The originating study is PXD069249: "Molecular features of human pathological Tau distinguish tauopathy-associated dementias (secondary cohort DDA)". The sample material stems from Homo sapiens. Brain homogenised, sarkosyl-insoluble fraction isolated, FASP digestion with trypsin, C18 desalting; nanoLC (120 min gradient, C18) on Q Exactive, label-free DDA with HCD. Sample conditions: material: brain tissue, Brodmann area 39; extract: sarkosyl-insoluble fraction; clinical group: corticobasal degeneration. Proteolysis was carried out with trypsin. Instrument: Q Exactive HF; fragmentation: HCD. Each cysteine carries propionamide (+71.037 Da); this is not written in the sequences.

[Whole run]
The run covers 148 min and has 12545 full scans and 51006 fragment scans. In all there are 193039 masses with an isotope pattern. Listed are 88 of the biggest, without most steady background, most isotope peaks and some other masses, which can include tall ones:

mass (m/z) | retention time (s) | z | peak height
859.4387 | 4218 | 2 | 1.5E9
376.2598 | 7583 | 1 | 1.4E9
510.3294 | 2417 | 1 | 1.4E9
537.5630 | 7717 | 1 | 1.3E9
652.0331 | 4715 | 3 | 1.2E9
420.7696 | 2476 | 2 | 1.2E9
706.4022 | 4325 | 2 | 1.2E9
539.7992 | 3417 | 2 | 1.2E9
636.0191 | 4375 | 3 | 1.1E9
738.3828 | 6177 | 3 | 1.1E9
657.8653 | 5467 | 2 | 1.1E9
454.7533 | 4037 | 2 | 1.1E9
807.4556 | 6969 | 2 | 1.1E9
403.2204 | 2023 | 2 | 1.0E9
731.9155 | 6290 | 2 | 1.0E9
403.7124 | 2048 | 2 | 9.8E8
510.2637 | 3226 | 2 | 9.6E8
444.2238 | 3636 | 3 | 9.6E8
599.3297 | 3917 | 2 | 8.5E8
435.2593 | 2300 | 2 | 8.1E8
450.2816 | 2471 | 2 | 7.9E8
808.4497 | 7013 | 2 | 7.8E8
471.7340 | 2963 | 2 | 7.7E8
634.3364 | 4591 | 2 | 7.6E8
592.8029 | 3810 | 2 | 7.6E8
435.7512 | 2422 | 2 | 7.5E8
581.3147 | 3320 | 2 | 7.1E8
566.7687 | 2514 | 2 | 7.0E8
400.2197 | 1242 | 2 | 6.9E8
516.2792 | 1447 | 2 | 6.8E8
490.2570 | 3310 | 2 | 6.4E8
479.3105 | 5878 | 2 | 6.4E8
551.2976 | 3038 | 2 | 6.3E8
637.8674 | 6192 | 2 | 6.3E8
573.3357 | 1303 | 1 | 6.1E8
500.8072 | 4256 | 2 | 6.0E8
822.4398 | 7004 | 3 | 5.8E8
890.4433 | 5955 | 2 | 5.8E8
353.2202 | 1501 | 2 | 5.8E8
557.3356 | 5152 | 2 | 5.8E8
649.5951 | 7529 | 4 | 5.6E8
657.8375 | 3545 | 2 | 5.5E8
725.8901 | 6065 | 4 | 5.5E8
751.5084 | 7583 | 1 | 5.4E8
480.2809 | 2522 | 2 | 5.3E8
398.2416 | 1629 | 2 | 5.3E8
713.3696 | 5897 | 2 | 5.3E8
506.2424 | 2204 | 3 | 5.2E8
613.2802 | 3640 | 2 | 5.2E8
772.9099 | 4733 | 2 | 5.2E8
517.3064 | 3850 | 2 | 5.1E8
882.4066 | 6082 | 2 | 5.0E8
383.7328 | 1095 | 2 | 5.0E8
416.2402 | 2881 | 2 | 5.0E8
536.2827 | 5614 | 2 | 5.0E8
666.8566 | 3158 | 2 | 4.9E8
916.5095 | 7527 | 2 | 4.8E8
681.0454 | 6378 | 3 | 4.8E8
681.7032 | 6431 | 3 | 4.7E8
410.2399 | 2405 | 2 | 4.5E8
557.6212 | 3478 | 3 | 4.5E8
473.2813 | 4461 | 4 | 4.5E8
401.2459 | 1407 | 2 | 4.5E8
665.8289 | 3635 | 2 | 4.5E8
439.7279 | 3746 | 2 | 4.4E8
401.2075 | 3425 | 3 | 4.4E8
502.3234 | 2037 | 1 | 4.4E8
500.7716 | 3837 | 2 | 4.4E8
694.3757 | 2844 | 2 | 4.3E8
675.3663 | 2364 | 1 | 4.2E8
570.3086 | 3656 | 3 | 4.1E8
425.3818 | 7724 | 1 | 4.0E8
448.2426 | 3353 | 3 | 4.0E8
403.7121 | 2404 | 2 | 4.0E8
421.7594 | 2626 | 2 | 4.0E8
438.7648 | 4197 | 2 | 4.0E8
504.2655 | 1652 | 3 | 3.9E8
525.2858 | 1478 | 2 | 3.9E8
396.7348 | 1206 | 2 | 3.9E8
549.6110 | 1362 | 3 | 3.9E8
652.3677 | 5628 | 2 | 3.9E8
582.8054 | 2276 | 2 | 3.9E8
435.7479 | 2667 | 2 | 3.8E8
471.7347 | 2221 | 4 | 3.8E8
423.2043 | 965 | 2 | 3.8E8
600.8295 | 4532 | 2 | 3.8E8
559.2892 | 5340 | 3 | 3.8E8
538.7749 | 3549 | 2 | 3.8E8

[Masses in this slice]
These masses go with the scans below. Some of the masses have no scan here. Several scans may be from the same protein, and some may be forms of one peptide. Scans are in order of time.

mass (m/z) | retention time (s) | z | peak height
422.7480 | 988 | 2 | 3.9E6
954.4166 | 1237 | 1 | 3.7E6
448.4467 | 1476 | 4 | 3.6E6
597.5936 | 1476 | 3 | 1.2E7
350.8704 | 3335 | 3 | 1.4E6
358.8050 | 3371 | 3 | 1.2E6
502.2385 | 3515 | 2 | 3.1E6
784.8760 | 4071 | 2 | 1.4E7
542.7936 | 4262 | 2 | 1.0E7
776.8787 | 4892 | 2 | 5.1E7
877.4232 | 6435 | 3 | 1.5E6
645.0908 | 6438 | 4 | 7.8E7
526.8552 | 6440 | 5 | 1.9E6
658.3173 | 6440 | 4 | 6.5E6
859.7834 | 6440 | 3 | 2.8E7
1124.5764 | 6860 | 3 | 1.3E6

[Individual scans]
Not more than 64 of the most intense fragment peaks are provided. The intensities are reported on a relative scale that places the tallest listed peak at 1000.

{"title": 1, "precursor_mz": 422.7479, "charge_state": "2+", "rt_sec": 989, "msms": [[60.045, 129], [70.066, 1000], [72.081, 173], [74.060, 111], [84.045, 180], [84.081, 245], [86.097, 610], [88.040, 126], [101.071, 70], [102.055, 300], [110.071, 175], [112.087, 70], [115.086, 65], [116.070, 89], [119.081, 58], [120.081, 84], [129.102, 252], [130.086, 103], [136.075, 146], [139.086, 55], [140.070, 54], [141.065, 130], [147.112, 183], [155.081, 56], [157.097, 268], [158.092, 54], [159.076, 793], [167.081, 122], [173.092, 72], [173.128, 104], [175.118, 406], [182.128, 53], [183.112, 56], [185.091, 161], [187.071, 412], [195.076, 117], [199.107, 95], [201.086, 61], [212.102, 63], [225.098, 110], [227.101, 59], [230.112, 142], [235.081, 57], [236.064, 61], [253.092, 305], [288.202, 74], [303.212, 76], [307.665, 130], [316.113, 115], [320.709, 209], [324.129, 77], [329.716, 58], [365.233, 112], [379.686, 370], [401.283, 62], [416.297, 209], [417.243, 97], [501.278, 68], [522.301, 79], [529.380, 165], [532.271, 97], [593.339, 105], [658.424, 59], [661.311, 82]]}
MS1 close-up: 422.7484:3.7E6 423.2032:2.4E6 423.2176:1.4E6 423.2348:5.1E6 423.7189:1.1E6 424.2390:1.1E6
What each peak is: y1 +K 147.112, y2 +R 303.212, y3 +L 416.297, y4 +I 529.380, y5 +E 658.424, y5²⁺ 329.716, y6²⁺ +A 365.233, b2 +DA 187.071, b3 +E 316.113, y1-H2O 129.102, y1-NH3 130.086, y5-H2O²⁺ 320.709, a1 88.040, a2 159.076, immonium E-H2O 84.045, immonium K-NH3 84.081, immonium L/I 86.097, immonium E 102.055, immonium R-NH3 112.087
Leading candidate: DAEILRK (confidence 90%); else EGEKLIR (confidence 10%)
More than one peptide fits the precursor and some of the fragments.

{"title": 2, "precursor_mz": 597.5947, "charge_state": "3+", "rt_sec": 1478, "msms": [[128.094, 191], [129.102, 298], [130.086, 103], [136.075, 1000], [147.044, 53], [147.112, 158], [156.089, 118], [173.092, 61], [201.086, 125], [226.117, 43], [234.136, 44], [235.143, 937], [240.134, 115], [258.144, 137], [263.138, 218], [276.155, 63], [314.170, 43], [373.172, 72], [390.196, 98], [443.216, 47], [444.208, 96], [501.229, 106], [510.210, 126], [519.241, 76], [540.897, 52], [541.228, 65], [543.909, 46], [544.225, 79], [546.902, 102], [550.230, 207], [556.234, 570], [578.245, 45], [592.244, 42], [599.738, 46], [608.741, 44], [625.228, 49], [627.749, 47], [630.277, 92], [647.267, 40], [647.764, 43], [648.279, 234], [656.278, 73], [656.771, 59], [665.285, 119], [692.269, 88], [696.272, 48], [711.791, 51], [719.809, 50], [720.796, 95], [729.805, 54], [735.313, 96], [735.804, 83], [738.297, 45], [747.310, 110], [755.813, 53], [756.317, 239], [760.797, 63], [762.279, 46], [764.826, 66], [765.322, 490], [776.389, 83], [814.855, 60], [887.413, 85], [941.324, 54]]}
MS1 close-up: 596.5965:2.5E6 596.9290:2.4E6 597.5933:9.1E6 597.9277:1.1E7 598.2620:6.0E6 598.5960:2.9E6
What each peak is: y1 +K 147.112, y2 +E 276.155, y3 +N 390.196, y4 +E 519.241, y5 +E 648.279, y6 +K 776.389, y12²⁺ 764.826, b2 +YV 263.138, y1-H2O 129.102, y1-NH3 130.086, y2-H2O 258.144, y3-NH3 373.172, y4-H2O 501.229, y5-H2O 630.277, y7-H2O 887.413, y7-H2O²⁺ 444.208, y11-NH3²⁺ 720.796, y12-H2O²⁺ 755.813, y12-NH3²⁺ 756.317, a2 235.143, immonium Y 136.075
Leading candidate: YVAEIEKEKEENEK and an iron(III) ion in place of three protons (+52.911 Da), position not fixed by the fragments (confidence 90%)
From: Proteasome subunit alpha type-7 (PSMA7, O14818)

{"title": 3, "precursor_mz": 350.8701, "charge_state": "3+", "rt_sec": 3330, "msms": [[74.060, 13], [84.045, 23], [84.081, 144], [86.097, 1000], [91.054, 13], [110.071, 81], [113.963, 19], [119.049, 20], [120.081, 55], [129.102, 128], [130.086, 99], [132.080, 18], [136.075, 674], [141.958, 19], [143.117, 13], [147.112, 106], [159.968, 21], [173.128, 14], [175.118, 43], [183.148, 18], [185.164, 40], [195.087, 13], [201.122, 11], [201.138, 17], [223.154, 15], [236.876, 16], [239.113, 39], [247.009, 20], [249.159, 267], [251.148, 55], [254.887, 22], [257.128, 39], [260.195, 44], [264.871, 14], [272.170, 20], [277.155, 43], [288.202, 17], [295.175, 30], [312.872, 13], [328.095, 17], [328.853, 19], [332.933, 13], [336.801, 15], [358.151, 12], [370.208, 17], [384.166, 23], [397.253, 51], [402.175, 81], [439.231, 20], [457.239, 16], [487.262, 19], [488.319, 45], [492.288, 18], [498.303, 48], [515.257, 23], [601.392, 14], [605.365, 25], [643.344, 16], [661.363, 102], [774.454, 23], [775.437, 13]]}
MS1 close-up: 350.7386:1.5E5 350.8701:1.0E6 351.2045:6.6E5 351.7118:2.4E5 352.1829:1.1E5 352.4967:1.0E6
What each peak is: y1 +K 147.112, y1²⁺ 74.060, y2 +L 260.195, y3 +H 397.253, y4 +T 498.303, y5 +Y 661.363, y6 +L 774.454, b2 +IY 277.155, y1-H2O 129.102, y1-NH3 130.086, y5-H2O 643.344, a2 249.159, HL-CO internal 223.154, TH internal 239.113, HL internal 251.148, YTH-H2O internal 384.166, YTH internal 402.175, LYTH internal 515.257, immonium K-NH3 84.081, immonium L/I 86.097, immonium H 110.071, immonium Y 136.075
Leading candidate: IYLYTHLK (confidence 99%)
From: Uncharacterized protein KIAA0513 (KIAA0513, O60268)

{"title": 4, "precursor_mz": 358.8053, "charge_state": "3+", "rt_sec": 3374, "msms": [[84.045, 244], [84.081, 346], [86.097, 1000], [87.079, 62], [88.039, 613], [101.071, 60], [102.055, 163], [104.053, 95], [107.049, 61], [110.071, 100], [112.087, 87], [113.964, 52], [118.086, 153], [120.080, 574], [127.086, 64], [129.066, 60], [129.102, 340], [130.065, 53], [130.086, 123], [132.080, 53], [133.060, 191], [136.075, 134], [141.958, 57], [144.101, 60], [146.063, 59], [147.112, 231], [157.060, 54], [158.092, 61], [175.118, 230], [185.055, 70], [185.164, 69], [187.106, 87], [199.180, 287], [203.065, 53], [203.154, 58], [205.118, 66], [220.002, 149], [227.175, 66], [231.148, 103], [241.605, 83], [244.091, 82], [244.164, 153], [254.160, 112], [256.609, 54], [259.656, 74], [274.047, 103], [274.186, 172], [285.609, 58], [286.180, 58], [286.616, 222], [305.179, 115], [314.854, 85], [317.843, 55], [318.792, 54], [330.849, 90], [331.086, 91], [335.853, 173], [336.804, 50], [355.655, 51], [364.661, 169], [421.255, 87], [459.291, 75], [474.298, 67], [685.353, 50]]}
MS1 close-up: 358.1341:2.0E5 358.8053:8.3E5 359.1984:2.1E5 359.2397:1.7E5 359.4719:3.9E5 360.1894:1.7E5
What each peak is: none made
Leading candidate: unidentified

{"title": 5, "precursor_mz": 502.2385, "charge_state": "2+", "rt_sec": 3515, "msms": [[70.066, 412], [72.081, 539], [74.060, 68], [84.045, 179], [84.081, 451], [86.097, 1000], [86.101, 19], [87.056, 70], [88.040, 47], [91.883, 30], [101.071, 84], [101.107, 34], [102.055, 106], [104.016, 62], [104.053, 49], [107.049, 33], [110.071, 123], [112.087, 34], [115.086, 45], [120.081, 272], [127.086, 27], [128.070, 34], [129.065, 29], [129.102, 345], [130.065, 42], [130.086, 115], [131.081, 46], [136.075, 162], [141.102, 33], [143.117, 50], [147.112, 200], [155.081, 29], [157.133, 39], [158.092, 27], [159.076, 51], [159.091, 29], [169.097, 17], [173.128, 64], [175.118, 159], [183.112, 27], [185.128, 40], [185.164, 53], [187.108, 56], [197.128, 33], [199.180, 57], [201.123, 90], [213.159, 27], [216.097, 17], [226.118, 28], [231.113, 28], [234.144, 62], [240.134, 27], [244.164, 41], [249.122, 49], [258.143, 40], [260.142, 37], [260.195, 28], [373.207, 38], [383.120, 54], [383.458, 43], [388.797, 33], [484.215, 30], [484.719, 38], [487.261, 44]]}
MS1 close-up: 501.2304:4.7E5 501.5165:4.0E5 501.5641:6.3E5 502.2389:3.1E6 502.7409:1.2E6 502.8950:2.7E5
What each peak is: none made
Leading candidate: unidentified

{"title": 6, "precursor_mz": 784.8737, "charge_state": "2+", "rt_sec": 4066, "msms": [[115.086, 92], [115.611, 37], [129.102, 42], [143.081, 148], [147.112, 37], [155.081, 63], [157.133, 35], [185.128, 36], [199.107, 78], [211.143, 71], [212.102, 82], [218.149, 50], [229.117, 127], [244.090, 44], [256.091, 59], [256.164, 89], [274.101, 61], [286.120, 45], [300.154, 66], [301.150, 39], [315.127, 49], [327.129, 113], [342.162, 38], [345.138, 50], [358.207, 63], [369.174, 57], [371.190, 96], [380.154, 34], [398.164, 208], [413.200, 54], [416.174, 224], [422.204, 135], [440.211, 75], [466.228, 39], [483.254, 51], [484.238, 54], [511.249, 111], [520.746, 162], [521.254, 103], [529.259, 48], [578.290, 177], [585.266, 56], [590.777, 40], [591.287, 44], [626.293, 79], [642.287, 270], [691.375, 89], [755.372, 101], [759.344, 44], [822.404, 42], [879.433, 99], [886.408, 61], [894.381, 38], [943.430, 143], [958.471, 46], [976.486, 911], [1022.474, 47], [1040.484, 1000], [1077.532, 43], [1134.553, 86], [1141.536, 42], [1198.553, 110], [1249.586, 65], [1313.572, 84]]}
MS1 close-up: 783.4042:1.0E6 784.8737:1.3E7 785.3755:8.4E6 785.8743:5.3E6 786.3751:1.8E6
What each peak is: y1 +K 147.112, y2 +A 218.149, y4 +GM[+15.9949] 422.204, y5 +Y 585.266, y6 +G 642.287, y7 +I 755.372, y8 +M 886.408, y9 +G 943.430, y10 +P 1040.484, y10²⁺ 520.746, y11 +T 1141.536, y12 +G 1198.553, y13 +D 1313.572, b2 +AA 143.081, b3 +L 256.164, b4 +D 371.190, b6 +GT 529.259, y1-H2O 129.102, y4-CH4SO 358.207, y6-CH4SO 578.290, y7-CH4SO 691.375, y9-CH4SO 879.433, y10-CH4SO 976.486, y11-CH4SO 1077.532, y12-CH4SO 1134.553, y12-H2O²⁺ 590.777, y13-CH4SO 1249.586, b6-H2O 511.249, a2 115.086, PG internal 155.081, AL-CO internal 157.133, AL internal 185.128, TP internal 199.107, LD internal 229.117, DGT-H2O internal 256.091, DGT internal 274.101, PGM internal 286.120, ALD internal 300.154
Leading candidate: AALDGTPGMIGYGM[+15.9949]AK (confidence 99%)
From: Dihydropteridine reductase (QDPR, P09417)

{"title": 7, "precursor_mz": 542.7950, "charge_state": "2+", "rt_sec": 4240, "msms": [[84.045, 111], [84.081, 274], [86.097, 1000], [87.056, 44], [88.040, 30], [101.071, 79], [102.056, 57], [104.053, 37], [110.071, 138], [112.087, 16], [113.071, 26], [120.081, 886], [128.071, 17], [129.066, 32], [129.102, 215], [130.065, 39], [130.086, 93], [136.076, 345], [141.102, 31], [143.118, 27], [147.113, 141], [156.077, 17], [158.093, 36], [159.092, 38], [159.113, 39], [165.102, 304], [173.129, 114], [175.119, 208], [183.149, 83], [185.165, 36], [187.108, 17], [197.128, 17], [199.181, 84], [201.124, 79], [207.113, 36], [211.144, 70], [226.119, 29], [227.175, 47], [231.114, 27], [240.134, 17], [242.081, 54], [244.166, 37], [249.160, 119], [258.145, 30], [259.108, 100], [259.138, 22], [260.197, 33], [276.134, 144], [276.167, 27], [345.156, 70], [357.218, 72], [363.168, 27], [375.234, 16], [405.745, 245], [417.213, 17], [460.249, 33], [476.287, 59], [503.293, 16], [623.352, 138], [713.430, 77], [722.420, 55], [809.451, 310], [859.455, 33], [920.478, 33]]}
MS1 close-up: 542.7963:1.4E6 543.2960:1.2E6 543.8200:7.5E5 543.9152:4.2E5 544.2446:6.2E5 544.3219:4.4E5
What each peak is: y1 +R 175.119, y2 +T 276.167, y3 +V 375.234, y4 +T 476.287, y5 +F 623.352, y6 +V 722.420, y7 +S 809.451, b2 +FQ 276.134, b3 +S 363.168, y1-NH3 158.093, y2-NH3 259.138, y8-NH3 920.478, y8-H2O²⁺ 460.249, b2-NH3 259.108, b3-H2O 345.156, immonium Q-NH3 84.045, immonium Q 101.071, immonium R-NH3 112.087, immonium F 120.081
Leading candidate: FQSVFTVTR (confidence 99%)
From: Complement C1q subcomponent subunit C (C1QC, P02747)

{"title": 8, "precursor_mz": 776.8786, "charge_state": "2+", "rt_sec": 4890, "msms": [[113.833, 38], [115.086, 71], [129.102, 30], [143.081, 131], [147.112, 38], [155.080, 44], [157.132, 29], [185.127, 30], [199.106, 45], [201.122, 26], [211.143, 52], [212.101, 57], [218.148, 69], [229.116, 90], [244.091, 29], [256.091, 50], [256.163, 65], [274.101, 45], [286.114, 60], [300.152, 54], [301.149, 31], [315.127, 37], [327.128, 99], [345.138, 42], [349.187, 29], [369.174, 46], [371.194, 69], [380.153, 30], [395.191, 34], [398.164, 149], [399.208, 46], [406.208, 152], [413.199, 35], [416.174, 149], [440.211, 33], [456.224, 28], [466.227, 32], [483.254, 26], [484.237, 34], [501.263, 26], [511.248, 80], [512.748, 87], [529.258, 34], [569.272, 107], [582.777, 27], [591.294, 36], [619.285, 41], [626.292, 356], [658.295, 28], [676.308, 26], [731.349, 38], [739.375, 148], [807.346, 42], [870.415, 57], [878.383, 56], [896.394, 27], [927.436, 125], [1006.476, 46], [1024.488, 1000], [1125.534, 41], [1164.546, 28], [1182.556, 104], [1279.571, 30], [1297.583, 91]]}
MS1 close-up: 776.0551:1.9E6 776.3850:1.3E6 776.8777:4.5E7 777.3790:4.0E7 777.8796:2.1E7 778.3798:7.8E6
Relative to scan 6, this peptide measures about 15.99 Da lighter. The peaks in common include scan 6's b2, b3, b4, b6, y1 and y2. Shifted by that mass: scan 6's y4 to 406.208, y5 to 569.272, y6 to 626.292, y7 to 739.375, y8 to 870.415.
What each peak is: y1 +K 147.112, y2 +A 218.148, y3 +M 349.187, y4 +G 406.208, y5 +Y 569.272, y6 +G 626.292, y7 +I 739.375, y8 +M 870.415, y9 +G 927.436, y10 +P 1024.488, y10²⁺ 512.748, y11 +T 1125.534, y12 +G 1182.556, y13 +D 1297.583, b2 +AA 143.081, b3 +L 256.163, b4 +D 371.194, b6 +GT 529.258, y1-H2O 129.102, y2-NH3 201.122, y12-H2O 1164.546, y12-H2O²⁺ 582.777, y13-H2O 1279.571, b6-H2O 511.248, a2 115.086, a6 501.263, PG internal 155.080, AL-CO internal 157.132, AL internal 185.127, TP internal 199.106, LD internal 229.116, DGT-H2O internal 256.091, DGT internal 274.101, ALD internal 300.152, PGMIG internal 456.224, PGMIGY internal 619.285
Leading candidate: AALDGTPGMIGYGMAK (confidence 99%)
From: Dihydropteridine reductase (QDPR, P09417)

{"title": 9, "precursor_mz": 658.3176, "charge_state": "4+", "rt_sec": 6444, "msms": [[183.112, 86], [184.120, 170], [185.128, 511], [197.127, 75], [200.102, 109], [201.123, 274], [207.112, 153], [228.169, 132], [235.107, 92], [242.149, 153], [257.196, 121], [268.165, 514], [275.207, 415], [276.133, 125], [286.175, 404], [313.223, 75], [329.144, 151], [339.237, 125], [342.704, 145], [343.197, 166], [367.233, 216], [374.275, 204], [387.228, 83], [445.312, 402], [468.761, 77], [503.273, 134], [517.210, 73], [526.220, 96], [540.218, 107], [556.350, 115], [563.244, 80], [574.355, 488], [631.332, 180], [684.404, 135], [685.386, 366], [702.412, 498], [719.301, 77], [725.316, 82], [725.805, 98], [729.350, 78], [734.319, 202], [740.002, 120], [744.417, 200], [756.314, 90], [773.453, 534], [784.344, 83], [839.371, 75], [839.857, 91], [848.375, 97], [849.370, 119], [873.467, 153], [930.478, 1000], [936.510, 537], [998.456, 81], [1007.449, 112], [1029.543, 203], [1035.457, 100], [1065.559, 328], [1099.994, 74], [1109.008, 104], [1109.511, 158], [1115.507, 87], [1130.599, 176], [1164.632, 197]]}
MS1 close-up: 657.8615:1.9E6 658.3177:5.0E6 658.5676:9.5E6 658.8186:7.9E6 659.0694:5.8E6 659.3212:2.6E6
What each peak is: y2 +KK 275.207, y3 +V 374.275, y4 +A 445.312, y5 +E 574.355, y6 +Q 702.412, y7 +A 773.453, y7²⁺ 387.228, y8 +Y 936.510, y8²⁺ 468.761, y9 +E 1065.559, y10 +V 1164.632, b2 +AI 185.128, b3 +T 286.175, y2-H2O 257.196, y6-H2O 684.404, y6-NH3 685.386, y6-H2O²⁺ 342.704, y6-NH3²⁺ 343.197, b3-H2O 268.165, b4-H2O 367.233, TV-H2O internal 183.112, AQ internal 200.102, TV internal 201.123, FS-CO internal 207.112, VK internal 228.169, FS internal 235.107, FQ internal 276.133, AQE internal 329.144
Leading candidate: AITVFSPDGHLFQVEYAQEAVKK with an iron(III) ion in place of three protons (+52.911 Da) (unlocalised) (confidence 90%)
From: Proteasome subunit alpha type-7 (PSMA7, O14818) (or a close relative)

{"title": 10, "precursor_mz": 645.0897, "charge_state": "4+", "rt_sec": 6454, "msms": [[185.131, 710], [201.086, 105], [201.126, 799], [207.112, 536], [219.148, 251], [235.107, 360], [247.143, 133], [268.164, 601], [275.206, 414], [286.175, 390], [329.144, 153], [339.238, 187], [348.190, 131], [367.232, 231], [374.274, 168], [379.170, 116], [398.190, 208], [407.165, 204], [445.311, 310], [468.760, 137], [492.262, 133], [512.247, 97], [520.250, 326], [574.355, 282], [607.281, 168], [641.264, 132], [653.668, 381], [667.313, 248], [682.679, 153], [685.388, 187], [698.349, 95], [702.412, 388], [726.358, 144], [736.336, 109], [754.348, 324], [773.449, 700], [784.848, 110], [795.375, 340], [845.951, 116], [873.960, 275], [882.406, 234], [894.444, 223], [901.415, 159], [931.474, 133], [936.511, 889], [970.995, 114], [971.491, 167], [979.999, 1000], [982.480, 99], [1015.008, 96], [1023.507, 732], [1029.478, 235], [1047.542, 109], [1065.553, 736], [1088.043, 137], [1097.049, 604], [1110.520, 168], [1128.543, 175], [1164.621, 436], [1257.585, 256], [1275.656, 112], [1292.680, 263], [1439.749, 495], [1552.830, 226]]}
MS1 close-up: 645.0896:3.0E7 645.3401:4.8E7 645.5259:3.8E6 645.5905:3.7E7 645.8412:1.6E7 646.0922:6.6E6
Against scan 9, this peptide measures about 52.91 Da lighter. The peaks in common include scan 9's y4, y5, y6, y7, y8, y8²⁺, y9 and y10.
What each peak is: y2 +KK 275.206, y3 +V 374.274, y4 +A 445.311, y5 +E 574.355, y6 +Q 702.412, y7 +A 773.449, y8 +Y 936.511, y8²⁺ 468.760, y9 +E 1065.553, y10 +V 1164.621, y11 +Q 1292.680, y12 +F 1439.749, y13 +L 1552.830, y15²⁺ +GH 873.960, y16²⁺ +D 931.474, y17²⁺ +P 979.999, y17³⁺ 653.668, y18²⁺ +S 1023.507, y18³⁺ 682.679, y19²⁺ +F 1097.049, b2 +AI 185.131, b3 +T 286.175, y6-NH3 685.388, y9-H2O 1047.542, y11-NH3 1275.656, y17-H2O²⁺ 970.995, y17-NH3²⁺ 971.491, y18-NH3²⁺ 1015.008, y19-H2O²⁺ 1088.043, b3-H2O 268.164, b4-H2O 367.232, b13-H2O²⁺ 698.349, EA internal 201.086, FS-CO internal 207.112, VF-CO internal 219.148, FS internal 235.107, VF internal 247.143, AQE internal 329.144, TVF internal 348.190, PDGH internal 407.165, PDGHL internal 520.250, PDGHLF internal 667.313
Leading candidate: AITVFSPDGHLFQVEYAQEAVKK (confidence 99%)
From: Proteasome subunit alpha type-7 (PSMA7, O14818) (or a close relative)

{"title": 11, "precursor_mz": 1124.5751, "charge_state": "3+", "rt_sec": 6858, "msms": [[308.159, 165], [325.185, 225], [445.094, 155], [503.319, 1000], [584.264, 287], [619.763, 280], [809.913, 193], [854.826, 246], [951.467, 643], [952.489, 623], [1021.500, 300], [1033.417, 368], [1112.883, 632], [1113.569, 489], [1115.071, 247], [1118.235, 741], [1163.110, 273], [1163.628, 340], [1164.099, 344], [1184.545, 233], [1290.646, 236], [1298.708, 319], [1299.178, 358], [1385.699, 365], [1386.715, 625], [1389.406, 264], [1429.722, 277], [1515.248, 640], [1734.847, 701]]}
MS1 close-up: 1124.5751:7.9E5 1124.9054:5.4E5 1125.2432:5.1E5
What each peak is: y5 503.319, y9 951.467, y16 1734.847, y19²⁺ +HAV 1021.500, y22²⁺ +GLI 1163.110, y25²⁺ +GTI 1298.708, y26²⁺ +C 1385.699, y12-NH3 1290.646, b3-H2O 325.185, b6-NH3 584.264, b16-H2O²⁺ 809.913, p-H2O³⁺ 1118.235
Leading candidate: QTIGNSCGTIGLIHAVANNQDKLGFEDGSVLK as its M+1 isotope (confidence 55%)
From: Ubiquitin carboxyl-terminal hydrolase isozyme L1 (UCHL1, P09936), if the peptide is right

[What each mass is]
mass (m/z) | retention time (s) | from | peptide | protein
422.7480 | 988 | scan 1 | DAEILRK | -
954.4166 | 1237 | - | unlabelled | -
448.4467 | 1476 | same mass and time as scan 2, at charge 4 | YVAEIEKEKEENEK plus an iron(III) ion in place of three protons (+52.911 Da), site not determined | PSMA7
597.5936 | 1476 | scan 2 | YVAEIEKEKEENEK plus an iron(III) ion in place of three protons (+52.911 Da), site not determined | PSMA7
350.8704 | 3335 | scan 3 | IYLYTHLK | KIAA0513
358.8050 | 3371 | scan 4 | unlabelled | -
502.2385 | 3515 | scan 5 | unlabelled | -
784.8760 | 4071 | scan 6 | AALDGTPGMIGYGM[+15.9949]AK | QDPR
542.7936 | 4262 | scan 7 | FQSVFTVTR | C1QC
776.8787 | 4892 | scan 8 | AALDGTPGMIGYGMAK | QDPR
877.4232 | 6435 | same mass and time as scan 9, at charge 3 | AITVFSPDGHLFQVEYAQEAVKK with an iron(III) ion in place of three protons (+52.911 Da) (unlocalised) | PSMA7 (or a close relative)
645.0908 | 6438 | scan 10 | AITVFSPDGHLFQVEYAQEAVKK | PSMA7 (or a close relative)
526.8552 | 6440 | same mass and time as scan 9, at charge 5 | AITVFSPDGHLFQVEYAQEAVKK + an iron(III) ion in place of three protons (+52.911 Da) (site open) | PSMA7 (or a close relative)
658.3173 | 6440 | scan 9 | AITVFSPDGHLFQVEYAQEAVKK plus an iron(III) ion in place of three protons (+52.911 Da), site not determined | PSMA7 (or a close relative)
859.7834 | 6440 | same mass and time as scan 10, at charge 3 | AITVFSPDGHLFQVEYAQEAVKK | PSMA7 (or a close relative)
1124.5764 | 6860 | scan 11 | QTIGNSCGTIGLIHAVANNQDKLGFEDGSVLK as its M+1 isotope (uncertain) | UCHL1, if the peptide is right

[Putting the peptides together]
- Scans 2, 9 and 10: 2 peptides of Proteasome subunit alpha type-7 (PSMA7, O14818). These scans cover residues 6-28 and 228-241 of its 248 residues. 1 of the peptides could also come from a close relative.